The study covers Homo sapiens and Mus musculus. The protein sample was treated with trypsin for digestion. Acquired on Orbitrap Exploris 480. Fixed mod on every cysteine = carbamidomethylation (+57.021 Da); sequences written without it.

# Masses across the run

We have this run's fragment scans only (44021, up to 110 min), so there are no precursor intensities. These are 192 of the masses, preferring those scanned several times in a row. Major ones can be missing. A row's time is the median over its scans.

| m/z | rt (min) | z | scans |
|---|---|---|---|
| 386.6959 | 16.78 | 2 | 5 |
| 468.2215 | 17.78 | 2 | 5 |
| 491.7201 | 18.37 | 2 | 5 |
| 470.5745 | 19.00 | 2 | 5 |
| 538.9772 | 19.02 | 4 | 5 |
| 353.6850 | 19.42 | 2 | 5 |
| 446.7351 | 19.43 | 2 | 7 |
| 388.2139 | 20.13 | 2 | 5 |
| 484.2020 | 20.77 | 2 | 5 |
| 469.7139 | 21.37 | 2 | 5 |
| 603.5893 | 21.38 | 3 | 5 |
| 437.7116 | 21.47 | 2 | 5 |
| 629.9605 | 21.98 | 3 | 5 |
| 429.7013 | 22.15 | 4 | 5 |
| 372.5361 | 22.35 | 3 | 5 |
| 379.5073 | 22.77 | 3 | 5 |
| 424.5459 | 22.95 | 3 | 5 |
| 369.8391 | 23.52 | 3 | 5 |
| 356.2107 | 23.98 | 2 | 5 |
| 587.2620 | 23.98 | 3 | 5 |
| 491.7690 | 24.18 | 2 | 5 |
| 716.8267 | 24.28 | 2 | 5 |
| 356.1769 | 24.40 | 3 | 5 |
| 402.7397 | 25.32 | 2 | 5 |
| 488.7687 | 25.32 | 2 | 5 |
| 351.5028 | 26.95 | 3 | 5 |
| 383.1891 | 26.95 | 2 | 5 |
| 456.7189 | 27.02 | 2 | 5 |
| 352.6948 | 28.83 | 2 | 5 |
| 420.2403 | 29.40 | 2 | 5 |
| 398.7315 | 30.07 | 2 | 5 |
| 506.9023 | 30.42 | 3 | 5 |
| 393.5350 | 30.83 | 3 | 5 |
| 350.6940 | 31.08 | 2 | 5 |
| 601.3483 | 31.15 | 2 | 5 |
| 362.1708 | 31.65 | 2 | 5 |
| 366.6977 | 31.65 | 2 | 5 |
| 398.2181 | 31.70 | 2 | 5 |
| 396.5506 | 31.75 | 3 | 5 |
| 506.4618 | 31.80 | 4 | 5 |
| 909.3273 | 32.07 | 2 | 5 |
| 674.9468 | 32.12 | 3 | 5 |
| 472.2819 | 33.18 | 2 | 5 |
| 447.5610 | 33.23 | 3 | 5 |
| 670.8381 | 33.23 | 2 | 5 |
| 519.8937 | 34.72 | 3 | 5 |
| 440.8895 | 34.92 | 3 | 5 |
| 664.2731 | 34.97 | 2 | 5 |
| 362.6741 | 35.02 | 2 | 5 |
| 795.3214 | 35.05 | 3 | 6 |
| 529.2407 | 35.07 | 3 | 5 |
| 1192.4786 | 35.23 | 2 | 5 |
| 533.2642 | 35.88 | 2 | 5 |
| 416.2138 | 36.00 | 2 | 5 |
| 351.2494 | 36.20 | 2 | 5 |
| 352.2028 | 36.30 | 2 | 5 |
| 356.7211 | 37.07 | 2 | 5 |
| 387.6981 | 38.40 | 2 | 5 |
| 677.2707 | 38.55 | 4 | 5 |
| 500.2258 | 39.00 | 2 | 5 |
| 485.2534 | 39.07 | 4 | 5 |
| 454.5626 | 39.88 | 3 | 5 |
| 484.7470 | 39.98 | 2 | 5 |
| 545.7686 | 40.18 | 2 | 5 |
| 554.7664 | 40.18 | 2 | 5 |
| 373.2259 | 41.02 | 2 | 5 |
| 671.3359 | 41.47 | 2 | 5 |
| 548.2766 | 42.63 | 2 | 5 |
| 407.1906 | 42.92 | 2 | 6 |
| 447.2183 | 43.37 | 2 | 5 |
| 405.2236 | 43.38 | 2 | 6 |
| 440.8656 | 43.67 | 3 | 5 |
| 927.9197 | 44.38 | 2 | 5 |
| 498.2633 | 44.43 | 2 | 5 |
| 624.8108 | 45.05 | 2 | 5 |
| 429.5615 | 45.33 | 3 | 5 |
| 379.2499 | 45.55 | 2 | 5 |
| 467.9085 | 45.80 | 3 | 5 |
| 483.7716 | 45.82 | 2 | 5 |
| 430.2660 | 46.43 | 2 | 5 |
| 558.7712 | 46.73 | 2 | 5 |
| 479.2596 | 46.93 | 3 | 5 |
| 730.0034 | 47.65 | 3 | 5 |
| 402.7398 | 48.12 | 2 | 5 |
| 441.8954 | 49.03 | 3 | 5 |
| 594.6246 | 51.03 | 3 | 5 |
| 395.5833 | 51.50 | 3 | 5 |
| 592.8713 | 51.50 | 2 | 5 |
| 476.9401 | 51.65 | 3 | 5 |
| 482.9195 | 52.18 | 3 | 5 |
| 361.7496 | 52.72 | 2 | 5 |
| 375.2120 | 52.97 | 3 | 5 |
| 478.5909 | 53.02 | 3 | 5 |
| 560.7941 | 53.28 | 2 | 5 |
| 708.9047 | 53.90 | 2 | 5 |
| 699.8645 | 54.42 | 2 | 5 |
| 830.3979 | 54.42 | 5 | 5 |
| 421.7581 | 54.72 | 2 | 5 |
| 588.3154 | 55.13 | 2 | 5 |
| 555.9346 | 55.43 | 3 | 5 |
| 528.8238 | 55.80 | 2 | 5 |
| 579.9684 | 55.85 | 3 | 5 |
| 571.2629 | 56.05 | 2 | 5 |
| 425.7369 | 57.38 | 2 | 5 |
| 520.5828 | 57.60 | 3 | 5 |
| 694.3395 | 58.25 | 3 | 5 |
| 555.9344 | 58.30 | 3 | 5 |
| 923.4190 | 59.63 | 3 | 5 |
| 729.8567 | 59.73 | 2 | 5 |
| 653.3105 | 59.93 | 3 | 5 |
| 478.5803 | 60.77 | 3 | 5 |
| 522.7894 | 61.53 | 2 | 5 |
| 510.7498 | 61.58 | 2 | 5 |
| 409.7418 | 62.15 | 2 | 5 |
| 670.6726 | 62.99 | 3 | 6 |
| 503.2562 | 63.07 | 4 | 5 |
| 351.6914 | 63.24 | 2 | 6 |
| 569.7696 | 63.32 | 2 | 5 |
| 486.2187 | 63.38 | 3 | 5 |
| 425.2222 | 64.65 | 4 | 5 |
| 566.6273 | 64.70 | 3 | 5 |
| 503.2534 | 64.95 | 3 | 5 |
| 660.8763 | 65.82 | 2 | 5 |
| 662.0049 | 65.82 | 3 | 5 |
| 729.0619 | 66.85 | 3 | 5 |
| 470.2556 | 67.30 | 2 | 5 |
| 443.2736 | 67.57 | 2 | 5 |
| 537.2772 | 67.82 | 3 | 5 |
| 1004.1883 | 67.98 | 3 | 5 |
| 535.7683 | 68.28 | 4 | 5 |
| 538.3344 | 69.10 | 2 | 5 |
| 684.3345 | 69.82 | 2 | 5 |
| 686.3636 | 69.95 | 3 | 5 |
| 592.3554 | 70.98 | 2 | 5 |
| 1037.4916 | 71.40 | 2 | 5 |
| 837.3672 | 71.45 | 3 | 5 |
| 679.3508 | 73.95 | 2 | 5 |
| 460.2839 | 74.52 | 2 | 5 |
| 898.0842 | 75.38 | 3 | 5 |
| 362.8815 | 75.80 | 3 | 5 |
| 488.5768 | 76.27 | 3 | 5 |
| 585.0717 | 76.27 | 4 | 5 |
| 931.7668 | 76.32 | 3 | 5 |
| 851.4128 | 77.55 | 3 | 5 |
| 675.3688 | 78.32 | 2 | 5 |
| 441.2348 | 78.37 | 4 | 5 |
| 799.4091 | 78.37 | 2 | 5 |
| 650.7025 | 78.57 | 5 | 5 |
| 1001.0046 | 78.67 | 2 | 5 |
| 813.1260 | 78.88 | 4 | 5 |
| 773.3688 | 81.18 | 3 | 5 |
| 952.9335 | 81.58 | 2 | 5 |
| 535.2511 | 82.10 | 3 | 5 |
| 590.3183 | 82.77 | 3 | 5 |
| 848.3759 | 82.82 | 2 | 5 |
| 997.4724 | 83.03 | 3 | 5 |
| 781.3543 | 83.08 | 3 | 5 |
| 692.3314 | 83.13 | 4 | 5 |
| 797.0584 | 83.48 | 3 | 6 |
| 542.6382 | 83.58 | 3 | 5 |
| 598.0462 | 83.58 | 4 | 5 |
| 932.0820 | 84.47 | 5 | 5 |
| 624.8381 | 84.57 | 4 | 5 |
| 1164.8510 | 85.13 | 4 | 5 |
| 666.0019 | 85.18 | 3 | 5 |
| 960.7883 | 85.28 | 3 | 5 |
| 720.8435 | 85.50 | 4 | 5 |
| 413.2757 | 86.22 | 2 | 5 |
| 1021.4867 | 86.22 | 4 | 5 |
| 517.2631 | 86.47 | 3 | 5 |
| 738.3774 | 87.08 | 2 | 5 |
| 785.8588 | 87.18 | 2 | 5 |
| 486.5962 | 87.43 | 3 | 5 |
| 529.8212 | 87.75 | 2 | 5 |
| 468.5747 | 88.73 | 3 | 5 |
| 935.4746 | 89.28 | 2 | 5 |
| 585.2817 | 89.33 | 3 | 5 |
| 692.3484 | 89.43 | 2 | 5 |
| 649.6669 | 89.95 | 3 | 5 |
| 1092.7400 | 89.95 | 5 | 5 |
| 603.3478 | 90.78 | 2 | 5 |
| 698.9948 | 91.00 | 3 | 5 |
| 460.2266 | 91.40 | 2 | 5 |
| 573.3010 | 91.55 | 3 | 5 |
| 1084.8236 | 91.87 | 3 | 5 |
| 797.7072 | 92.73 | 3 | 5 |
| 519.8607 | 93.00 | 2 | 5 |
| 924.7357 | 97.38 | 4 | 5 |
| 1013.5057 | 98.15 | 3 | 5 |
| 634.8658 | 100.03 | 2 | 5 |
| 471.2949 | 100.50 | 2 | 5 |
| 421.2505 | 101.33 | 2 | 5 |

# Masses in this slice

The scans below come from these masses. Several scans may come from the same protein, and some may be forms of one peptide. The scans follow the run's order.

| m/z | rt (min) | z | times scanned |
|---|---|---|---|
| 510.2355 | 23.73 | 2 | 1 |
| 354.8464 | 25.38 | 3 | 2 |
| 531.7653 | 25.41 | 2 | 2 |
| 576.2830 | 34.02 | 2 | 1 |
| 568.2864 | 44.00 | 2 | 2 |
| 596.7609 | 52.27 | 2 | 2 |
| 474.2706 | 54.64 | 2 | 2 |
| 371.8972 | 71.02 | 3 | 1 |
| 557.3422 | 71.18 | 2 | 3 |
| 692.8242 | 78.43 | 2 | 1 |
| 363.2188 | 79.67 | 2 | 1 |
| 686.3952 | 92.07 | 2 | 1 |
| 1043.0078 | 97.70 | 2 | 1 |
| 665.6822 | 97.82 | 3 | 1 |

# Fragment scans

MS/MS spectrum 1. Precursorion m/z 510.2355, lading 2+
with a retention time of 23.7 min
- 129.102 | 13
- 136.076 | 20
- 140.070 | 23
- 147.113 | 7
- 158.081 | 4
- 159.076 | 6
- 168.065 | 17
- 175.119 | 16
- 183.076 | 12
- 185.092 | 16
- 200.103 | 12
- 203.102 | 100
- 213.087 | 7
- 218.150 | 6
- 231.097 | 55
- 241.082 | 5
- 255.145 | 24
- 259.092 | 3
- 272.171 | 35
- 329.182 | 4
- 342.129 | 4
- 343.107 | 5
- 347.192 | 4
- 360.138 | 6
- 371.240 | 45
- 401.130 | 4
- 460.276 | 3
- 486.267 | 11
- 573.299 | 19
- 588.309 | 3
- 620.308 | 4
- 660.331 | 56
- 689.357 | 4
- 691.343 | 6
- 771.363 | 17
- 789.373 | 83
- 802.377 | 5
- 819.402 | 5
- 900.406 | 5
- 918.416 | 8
Annotation: y1 (175.119); a2 (203.102); b2-18 (213.087); b2 (231.097); internal EE-18 (241.082); y2-17 (255.145); internal EE (259.092); y2 (272.171); b3-18 (342.129); b3 (360.138); y3 (371.240); y4 (486.267); y5 (573.299); y6 (660.331); y7-18 (771.363); y7 (789.373); y8-18 (900.406); y8 (918.416)
Ranked matches:
- TEESSDVPR (prob. 99%)
Source protein: F-actin-uncapping protein LRRC16A (CARMIL1, Q5VZK9)
Likely interfering peptide: AQQACIEAK [z=2] - y1 (147.113); b2 (200.103); y2 (218.150); y3 (347.192); y4 (460.276); y5 (620.308); y6 (691.343); y7 (819.402)

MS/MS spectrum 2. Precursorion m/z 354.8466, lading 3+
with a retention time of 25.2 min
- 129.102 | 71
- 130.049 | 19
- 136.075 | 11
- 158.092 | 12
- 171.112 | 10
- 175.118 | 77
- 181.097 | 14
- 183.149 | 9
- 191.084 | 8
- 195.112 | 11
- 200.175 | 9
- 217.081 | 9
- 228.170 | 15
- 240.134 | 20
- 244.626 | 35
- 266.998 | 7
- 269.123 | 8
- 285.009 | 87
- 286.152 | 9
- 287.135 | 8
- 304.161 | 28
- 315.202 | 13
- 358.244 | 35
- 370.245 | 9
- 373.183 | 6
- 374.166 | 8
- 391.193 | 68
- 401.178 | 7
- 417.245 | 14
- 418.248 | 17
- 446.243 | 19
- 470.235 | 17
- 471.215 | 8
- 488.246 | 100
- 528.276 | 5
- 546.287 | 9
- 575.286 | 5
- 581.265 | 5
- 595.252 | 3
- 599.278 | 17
Annotation: y1-17 (158.092); y1 (175.118); a2 (200.175); internal SE (217.081); b2 (228.170); y4^2 (244.626); y2-18 (286.152); y2-17 (287.135); y2 (304.161); b3 (315.202); y3-18 (373.183); y3-17 (374.166); y3 (391.193); a4 (418.248); b4 (446.243); y4-18 (470.235); y4-17 (471.215); y4 (488.246); b5 (575.286); y5-18 (599.278)
Ranked matches:
- KVSMEPSER (prob. 99%)
Source protein: F-actin-uncapping protein LRRC16A (CARMIL1, Q5VZK9)

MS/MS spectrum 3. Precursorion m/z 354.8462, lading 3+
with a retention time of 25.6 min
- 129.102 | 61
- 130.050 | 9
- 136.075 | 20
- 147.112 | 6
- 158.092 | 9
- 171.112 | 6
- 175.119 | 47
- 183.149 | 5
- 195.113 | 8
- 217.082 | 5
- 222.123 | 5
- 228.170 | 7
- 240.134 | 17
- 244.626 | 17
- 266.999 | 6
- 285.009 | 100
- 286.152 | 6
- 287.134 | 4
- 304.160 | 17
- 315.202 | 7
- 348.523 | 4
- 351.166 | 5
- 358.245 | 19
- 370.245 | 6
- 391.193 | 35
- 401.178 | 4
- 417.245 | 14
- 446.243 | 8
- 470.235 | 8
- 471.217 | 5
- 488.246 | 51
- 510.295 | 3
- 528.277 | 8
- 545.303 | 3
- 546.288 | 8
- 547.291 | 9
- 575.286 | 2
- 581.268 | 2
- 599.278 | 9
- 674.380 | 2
The same precursor as scan 2 and at about the same time. The peaks in common include that scan's b3, b4, b5, y1, y2, y3, y4 and y4^2.
Annotation: y1-17 (158.092); y1 (175.119); internal SE (217.082); b2 (228.170); y4^2 (244.626); y2-18 (286.152); y2-17 (287.134); y2 (304.160); b3 (315.202); y3 (391.193); b4 (446.243); y4-18 (470.235); y4-17 (471.217); y4 (488.246); a5 (547.291); b5 (575.286); y5-18 (599.278)
Ranked matches:
- KVSMEPSER (prob. 99%)
Source protein: F-actin-uncapping protein LRRC16A (CARMIL1, Q5VZK9)

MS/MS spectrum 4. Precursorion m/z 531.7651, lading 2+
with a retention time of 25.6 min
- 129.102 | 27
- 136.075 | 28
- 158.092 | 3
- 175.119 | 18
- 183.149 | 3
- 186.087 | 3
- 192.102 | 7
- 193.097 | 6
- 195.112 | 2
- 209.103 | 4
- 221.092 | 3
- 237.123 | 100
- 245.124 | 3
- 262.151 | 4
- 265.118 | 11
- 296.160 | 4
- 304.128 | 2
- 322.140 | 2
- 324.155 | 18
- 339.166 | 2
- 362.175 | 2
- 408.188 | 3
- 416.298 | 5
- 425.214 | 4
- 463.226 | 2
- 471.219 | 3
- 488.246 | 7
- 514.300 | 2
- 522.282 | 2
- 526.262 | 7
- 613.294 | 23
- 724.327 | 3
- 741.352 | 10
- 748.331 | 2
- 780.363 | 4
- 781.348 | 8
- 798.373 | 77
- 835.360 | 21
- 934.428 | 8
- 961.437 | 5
Annotation: y1-17 (158.092); y1 (175.119); y4-17 (471.219); y4 (488.246); b7-18 (741.352); y6 (748.331); y7 (835.360); y8 (934.428)
Ranked matches:
- KVSMEPSER (prob. 98%)
Source protein: F-actin-uncapping protein LRRC16A (CARMIL1, Q5VZK9)
Likely interfering peptide: TYGQSTYSR [z=2] - y2 (262.151); b2 (265.118); b3 (322.140); y3 (425.214); y4 (526.262); y5 (613.294); y7 (798.373); y8 (961.437)

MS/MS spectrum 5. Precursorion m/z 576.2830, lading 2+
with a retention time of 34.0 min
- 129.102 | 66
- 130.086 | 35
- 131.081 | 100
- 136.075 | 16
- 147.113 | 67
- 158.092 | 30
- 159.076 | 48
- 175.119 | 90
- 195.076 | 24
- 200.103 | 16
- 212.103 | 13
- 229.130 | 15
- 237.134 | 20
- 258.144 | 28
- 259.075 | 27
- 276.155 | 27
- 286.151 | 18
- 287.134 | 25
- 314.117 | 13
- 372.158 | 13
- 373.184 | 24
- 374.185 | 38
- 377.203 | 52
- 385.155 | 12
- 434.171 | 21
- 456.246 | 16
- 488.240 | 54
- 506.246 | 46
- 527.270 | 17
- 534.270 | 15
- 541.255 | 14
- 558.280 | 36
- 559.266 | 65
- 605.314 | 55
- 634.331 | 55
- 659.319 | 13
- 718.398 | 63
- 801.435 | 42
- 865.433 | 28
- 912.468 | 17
Annotation: y1-18 (129.102); y1-17 (130.086); a2 (131.081); y1 (147.113); b2 (159.076); internal AQ (200.103); y2-18 (258.144); y2 (276.155); b3 (287.134); y3 (377.203); b4 (434.171); y4-18 (488.240); y4 (506.246); y5 (605.314); y6 (718.398); y7-64 (801.435); y7 (865.433)
Ranked matches:
- SAQM(+15.99)IVETEK (prob. 99%)
Source protein: F-actin-uncapping protein LRRC16A (CARMIL1, Q5VZK9)

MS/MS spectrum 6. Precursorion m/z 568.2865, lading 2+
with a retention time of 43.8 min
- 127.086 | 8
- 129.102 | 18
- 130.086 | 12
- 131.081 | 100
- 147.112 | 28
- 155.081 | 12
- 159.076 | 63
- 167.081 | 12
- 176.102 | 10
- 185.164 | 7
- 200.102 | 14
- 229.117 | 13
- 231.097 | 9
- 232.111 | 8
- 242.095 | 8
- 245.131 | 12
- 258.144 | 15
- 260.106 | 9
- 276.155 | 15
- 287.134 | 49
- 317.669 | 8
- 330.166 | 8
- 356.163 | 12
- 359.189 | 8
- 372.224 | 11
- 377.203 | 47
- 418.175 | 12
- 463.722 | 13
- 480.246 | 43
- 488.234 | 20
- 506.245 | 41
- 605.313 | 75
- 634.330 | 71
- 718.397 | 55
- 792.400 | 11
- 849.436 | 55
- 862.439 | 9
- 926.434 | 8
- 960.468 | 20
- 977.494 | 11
Against scan 5, the neutral mass is about 15.99 Da lighter. The peaks in common include scan 5's b2, b3, y1, y2, y3, y4, y5 and y6. Moved by the same mass: scan 5's b4 to 418.175, y7 to 849.436.
Annotation: y1-18 (129.102); y1-17 (130.086); a2 (131.081); y1 (147.112); b2 (159.076); internal AQ (200.102); internal VE (229.117); internal ET (231.097); internal QM-28 (232.111); internal MI (245.131); y2-18 (258.144); internal QM (260.106); y2 (276.155); b3 (287.134); internal VET (330.166); y3-18 (359.189); y3 (377.203); b4 (418.175); y8-18^2 (480.246); y4-18 (488.234); y4 (506.245); y5 (605.313); y6 (718.397); y7 (849.436); y8-17 (960.468); y8 (977.494)
Ranked matches:
- SAQMIVETEK (prob. 99%)
Source protein: F-actin-uncapping protein LRRC16A (CARMIL1, Q5VZK9)

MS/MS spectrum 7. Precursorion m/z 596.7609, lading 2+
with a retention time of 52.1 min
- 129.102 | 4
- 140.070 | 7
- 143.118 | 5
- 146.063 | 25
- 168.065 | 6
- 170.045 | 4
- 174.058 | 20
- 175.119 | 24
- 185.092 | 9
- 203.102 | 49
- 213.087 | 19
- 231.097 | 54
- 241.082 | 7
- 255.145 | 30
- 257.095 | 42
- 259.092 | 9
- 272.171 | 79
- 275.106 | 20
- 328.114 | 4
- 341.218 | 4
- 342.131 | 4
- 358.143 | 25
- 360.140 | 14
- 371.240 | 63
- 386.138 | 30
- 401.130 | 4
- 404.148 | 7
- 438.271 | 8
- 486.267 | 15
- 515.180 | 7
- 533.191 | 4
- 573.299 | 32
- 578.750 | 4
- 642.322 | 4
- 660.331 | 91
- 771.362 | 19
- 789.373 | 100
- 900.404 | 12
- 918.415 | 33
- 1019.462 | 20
Relative to scan 1, the neutral mass is about 173.05 Da heavier. Shared peaks include scan 1's y1, y2, y3, y4, y5, y6, y7 and y8. Shifted by that mass: that scan's b2 to 404.148 (b3 here), b3 to 533.191 (b4 here).
Annotation: a1 (146.063); b1 (174.058); y1 (175.119); internal TE-28 (203.102); internal TE-18 (213.087); internal TE (231.097); internal EE-18 (241.082); y2-17 (255.145); b2-18 (257.095); internal EE (259.092); y2 (272.171); b2 (275.106); internal TEE-18 (342.131); internal TEE (360.140); y3 (371.240); b3-18 (386.138); b3 (404.148); y4 (486.267); b4-18 (515.180); b4 (533.191); y5 (573.299); y6-18 (642.322); y6 (660.331); y7-18 (771.362); y7 (789.373); y8-18 (900.404); y8 (918.415); y9 (1019.462)
Ranked matches:
- (+42.01)-MTEESSDVPR (prob. 99%)
Source protein: F-actin-uncapping protein LRRC16A (CARMIL1, Q5VZK9)

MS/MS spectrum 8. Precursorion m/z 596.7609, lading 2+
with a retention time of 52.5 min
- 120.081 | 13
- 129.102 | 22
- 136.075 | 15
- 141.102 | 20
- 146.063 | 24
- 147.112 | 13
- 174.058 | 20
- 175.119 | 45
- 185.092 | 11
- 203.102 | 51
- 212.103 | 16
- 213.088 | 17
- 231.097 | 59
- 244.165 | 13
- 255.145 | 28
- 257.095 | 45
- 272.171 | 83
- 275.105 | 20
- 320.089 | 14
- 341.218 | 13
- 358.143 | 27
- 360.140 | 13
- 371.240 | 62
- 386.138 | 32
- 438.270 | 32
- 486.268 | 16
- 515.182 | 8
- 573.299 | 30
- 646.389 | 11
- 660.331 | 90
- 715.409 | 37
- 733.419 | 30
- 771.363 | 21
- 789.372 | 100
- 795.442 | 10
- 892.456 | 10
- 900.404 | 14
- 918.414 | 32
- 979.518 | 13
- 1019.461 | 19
The same precursor as scan 7 and at about the same time. The peaks in common include that scan's y2, y3, y4, y5, y6, y7, y8 and y9.
Annotation: a1 (146.063); b1 (174.058); y1 (175.119); internal TE-28 (203.102); internal TE-18 (213.088); internal TE (231.097); y2-17 (255.145); b2-18 (257.095); y2 (272.171); b2 (275.105); internal TEE (360.140); y3 (371.240); b3-18 (386.138); y4 (486.268); b4-18 (515.182); y5 (573.299); y6 (660.331); y7-18 (771.363); y7 (789.372); y8-18 (900.404); y8 (918.414); y9 (1019.461)
Ranked matches:
- (+42.01)-MTEESSDVPR (prob. 99%)
Source protein: F-actin-uncapping protein LRRC16A (CARMIL1, Q5VZK9)

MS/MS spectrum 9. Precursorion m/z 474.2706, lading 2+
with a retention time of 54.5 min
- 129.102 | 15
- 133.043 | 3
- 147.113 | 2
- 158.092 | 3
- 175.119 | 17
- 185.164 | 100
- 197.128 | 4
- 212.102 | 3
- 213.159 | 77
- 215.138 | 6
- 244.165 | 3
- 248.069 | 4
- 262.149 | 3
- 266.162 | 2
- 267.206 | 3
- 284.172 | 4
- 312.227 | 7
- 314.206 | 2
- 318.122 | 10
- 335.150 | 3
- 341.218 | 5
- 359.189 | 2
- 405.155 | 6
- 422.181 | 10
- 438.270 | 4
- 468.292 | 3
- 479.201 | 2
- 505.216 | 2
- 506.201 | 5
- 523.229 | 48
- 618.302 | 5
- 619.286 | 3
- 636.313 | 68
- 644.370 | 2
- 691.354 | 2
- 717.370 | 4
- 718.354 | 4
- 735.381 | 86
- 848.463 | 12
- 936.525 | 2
Annotation: C(cam) immonium (133.043); y1-17 (158.092); y1 (175.119); a2 (185.164); internal LT-18 (197.128); b2 (213.159); internal LT (215.138); internal SC (248.069); b3 (312.227); internal VLT (314.206); y2-17 (318.122); y2 (335.150); y6-18^2 (359.189); y3-17 (405.155); y3 (422.181); y4-18 (505.216); y4-17 (506.201); y4 (523.229); y5-18 (618.302); y5-17 (619.286); y5 (636.313); y6-18 (717.370); y6-17 (718.354); y6 (735.381); y7 (848.463)
Ranked matches:
- VLVLTSCR (prob. 99%)
Source protein: F-actin-uncapping protein LRRC16A (CARMIL1, Q5VZK9)

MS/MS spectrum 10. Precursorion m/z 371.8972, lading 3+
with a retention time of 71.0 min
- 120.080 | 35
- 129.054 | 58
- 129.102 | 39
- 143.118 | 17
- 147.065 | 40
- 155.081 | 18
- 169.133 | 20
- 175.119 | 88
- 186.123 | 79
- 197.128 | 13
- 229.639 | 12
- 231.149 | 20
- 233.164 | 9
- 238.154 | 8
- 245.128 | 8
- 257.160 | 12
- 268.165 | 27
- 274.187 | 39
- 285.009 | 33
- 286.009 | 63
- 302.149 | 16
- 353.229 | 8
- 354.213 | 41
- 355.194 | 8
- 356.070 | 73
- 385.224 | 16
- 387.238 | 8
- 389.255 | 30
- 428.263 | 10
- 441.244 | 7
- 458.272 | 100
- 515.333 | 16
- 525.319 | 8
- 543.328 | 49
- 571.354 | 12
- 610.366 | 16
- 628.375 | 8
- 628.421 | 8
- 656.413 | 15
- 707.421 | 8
Annotation: F immonium (120.080); internal PG (155.081); internal PV-28 (169.133); y1 (175.119); y3^2 (186.123); internal PV (197.128); y4^2 (229.639); internal FP (245.128); y2-17 (257.160); internal PGL (268.165); y2 (274.187); internal FPG (302.149); y3-18 (353.229); y3-17 (354.213); internal PGLS (355.194); b3 (389.255); y4-17 (441.244); y4 (458.272); a5 (515.333); b5-18 (525.319); b5 (543.328); y5 (571.354); y6-18 (610.366); y6 (628.375); a6 (628.421); b6 (656.413); y7-18 (707.421)
Ranked matches:
- KIFPGLSPVR (prob. 99%)
Source protein: F-actin-uncapping protein LRRC16A (CARMIL1, Q5VZK9)

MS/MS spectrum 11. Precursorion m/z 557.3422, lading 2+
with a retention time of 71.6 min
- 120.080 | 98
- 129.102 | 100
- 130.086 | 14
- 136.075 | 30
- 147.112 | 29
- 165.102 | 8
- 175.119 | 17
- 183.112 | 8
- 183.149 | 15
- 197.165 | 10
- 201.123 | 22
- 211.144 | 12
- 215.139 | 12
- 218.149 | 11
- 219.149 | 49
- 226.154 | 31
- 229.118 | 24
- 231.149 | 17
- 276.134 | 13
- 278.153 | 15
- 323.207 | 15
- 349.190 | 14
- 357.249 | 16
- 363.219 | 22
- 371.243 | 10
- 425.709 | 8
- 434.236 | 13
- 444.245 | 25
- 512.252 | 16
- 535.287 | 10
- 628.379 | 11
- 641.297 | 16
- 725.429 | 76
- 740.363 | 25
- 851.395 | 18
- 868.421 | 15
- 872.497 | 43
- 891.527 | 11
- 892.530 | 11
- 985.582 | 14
Annotation: F immonium (120.080); y1 (175.119); y7^2 (363.219); y3 (371.243); y6 (628.379); y7 (725.429); y8 (872.497); y9 (985.582)
Ranked matches:
- KIFPGLSPVR (prob. 99%)
Source protein: F-actin-uncapping protein LRRC16A (CARMIL1, Q5VZK9)
Likely interfering peptide: VFQVEYAMK [z=2] - y1 (147.112); y2 (278.153); y3 (349.190); y4 (512.252); y5 (641.297); y6 (740.363); y7 (868.421)

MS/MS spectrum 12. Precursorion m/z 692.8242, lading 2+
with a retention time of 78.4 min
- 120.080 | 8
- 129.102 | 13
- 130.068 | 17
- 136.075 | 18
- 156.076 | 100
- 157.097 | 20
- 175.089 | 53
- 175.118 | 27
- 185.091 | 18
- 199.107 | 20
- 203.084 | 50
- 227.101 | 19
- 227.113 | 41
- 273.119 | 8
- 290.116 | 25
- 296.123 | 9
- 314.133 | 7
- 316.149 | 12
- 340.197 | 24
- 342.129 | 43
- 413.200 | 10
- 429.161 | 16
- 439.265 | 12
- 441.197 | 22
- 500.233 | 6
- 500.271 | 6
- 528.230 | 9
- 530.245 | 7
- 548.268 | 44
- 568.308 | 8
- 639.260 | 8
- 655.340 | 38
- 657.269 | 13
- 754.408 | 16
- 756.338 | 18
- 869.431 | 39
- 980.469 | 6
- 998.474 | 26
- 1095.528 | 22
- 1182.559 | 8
Annotation: y1 (156.076); internal SP-28 (157.097); a2 (175.089); internal SP (185.091); internal PE-28 (199.107); b2 (203.084); internal PE (227.101); y2 (227.113); b3 (290.116); internal SPE-18 (296.123); internal SPE (314.133); internal VSE (316.149); y3 (340.197); internal PED (342.129); internal SPED (429.161); y4 (439.265); internal PEDV (441.197); internal PEDVS (528.230); y10^2 (548.268); y5 (568.308); y6 (655.340); internal PEDVSE (657.269); y7 (754.408); y8 (869.431); y9-18 (980.469); y9 (998.474); y10 (1095.528); y11 (1182.559)
Ranked matches:
- MASPEDVSEVLAH (prob. 99%)
Source protein: F-actin-uncapping protein LRRC16A (CARMIL1, Q5VZK9)

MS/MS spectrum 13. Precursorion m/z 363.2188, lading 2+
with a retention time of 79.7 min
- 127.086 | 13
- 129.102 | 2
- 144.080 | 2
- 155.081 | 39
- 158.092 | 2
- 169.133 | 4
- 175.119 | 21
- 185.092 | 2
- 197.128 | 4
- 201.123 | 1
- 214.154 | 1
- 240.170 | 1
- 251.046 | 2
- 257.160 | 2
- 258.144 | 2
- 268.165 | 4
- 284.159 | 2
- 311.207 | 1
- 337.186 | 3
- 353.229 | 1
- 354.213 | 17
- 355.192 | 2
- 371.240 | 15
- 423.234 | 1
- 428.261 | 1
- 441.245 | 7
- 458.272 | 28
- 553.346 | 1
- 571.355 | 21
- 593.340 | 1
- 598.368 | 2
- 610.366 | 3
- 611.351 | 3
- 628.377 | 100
Relative to scan 10, the neutral mass is about 388.25 Da lighter. Shared peaks include scan 10's y1, y4, y5 and y6. Moved by the same mass: that scan's b5 to 155.081 (b2 here), b6 to 268.165 (b3 here).
Annotation: a2 (127.086); b2 (155.081); y1-17 (158.092); internal PV-28 (169.133); y1 (175.119); internal SP (185.092); internal PV (197.128); internal LS (201.123); a3 (240.170); y2-17 (257.160); internal GLS (258.144); b3 (268.165); internal SPV (284.159); b4-18 (337.186); y3-18 (353.229); parent-18^2 (354.213); y3 (371.240); y4-17 (441.245); y4 (458.272); y5-18 (553.346); y5 (571.355); y6-18 (610.366); y6-17 (611.351); y6 (628.377)
Ranked matches:
- PGLSPVR (prob. 99%)
Source protein: F-actin-uncapping protein LRRC16A (CARMIL1, Q5VZK9)

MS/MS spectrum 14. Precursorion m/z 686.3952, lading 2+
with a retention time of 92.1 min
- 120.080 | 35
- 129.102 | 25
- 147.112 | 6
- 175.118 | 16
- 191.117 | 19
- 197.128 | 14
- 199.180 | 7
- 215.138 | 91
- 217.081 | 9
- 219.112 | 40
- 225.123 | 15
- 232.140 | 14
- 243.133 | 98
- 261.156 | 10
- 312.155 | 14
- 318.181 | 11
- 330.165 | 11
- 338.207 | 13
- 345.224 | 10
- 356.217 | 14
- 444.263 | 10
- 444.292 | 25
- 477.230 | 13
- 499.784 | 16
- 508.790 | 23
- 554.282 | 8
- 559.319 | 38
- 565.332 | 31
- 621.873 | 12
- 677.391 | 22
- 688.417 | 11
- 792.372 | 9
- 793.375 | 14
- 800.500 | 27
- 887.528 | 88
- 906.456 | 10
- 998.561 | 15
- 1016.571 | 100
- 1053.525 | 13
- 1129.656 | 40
Annotation: y1 (175.118); a2 (215.138); internal ES (217.081); b2-18 (225.123); y2 (232.140); b2 (243.133); internal IES-18 (312.155); internal IES (330.165); b3-18 (338.207); y3 (345.224); b3 (356.217); y4 (444.292); y9-18^2 (499.784); y9^2 (508.790); b5-18 (554.282); y5 (559.319); y10^2 (565.332); y11^2 (621.873); parent-18^2 (677.391); y7 (800.500); y8 (887.528); y9-18 (998.561); y9 (1016.571); y10 (1129.656)
Ranked matches:
- ELIESIKDVIGR (prob. 99%)
Source protein: F-actin-uncapping protein LRRC16A (CARMIL1, Q5VZK9)

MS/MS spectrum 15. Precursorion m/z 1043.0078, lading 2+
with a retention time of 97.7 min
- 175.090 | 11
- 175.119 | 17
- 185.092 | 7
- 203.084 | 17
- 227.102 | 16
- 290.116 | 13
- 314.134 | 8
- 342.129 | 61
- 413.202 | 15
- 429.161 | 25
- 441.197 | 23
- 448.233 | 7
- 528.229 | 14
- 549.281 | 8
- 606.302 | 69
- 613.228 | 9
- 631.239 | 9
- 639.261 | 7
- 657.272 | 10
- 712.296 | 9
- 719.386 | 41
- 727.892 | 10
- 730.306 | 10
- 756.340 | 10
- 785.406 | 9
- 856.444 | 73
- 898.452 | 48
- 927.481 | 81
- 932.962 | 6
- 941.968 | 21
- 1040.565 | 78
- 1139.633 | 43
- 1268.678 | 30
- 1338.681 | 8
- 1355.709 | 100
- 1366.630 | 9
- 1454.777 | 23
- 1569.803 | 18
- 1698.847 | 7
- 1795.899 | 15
Relative to scan 12, the neutral mass is about 700.37 Da heavier. Shared peaks include scan 12's b2 and b3. Moved by the same mass: scan 12's y1 to 856.444 (y7 here), y2 to 927.481 (y8 here), y3 to 1040.565 (y9 here), y4 to 1139.633 (y10 here), y5 to 1268.678 (y11 here).
Annotation: a2 (175.090); y1 (175.119); internal SP (185.092); b2 (203.084); internal PE (227.102); b3 (290.116); internal SPE (314.134); internal PED (342.129); internal SPED (429.161); internal PEDV (441.197); y3 (448.233); internal PEDVS (528.229); y4 (549.281); y5 (606.302); b6-18 (613.228); b6 (631.239); internal PEDVSE (657.272); b7-18 (712.296); y6 (719.386); y13^2 (727.892); b7 (730.306); y14^2 (785.406); y7 (856.444); y16^2 (898.452); y8 (927.481); y17-18^2 (932.962); y17^2 (941.968); y9 (1040.565); y10 (1139.633); y11 (1268.678); y12-17 (1338.681); y12 (1355.709); b13 (1366.630); y13 (1454.777); y14 (1569.803); y15 (1698.847); y16 (1795.899)
Ranked matches:
- MASPEDVSEVLAHIGTCLR (prob. 99%)
Source protein: F-actin-uncapping protein LRRC16A (CARMIL1, Q5VZK9)

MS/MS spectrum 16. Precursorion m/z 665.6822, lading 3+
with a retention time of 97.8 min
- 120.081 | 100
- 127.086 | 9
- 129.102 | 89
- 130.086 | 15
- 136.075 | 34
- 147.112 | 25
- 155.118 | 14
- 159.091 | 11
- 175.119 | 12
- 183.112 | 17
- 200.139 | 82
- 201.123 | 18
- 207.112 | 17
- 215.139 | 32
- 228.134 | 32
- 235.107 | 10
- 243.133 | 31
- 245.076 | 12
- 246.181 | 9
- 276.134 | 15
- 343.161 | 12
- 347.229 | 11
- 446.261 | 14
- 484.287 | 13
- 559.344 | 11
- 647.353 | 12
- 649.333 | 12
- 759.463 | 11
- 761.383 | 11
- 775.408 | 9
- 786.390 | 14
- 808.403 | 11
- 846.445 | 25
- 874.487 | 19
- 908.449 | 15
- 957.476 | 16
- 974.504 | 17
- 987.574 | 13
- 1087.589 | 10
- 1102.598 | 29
Annotation: F immonium (120.081); y1-18 (129.102); y1-17 (130.086); Y immonium (136.075); y1 (147.112); y3 (347.229); y4 (484.287); y5 (647.353); b6 (761.383); y6 (775.408); y7 (846.445); b7 (908.449); y8-17 (957.476); y8 (974.504); y9 (1087.589)
Ranked matches:
- IKDEFQFLQAQYHSLK (prob. 90%)
Source protein: Transducin-like enhancer protein 3 (TLE3, Q04726)

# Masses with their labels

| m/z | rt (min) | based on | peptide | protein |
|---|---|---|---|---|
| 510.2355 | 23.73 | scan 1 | TEESSDVPR | CARMIL1 |
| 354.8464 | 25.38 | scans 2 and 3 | KVSMEPSER | CARMIL1 |
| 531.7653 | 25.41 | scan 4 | KVSMEPSER | CARMIL1 |
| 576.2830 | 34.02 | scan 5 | SAQM(+15.99)IVETEK | CARMIL1 |
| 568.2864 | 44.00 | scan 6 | SAQMIVETEK | CARMIL1 |
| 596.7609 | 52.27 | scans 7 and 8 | (+42.01)-MTEESSDVPR | CARMIL1 |
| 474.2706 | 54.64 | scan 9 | VLVLTSCR | CARMIL1 |
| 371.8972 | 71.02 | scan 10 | KIFPGLSPVR | CARMIL1 |
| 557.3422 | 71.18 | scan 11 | KIFPGLSPVR | CARMIL1 |
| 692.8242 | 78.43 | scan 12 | MASPEDVSEVLAH | CARMIL1 |
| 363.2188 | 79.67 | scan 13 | PGLSPVR | CARMIL1 |
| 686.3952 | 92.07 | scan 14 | ELIESIKDVIGR | CARMIL1 |
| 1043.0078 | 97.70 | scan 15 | MASPEDVSEVLAHIGTCLR | CARMIL1 |
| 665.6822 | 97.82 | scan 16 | IKDEFQFLQAQYHSLK | TLE3 |

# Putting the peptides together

- Scans 1, 2, 3, 4, 5, 6, 7, 8, 9, 10, 11, 12, 13, 14 and 15: 10 peptides of F-actin-uncapping protein LRRC16A (CARMIL1, Q5VZK9). These scans cover residues 1-22, 45-52, 81-90, 97-125 and 129-137 of its 1371 residues.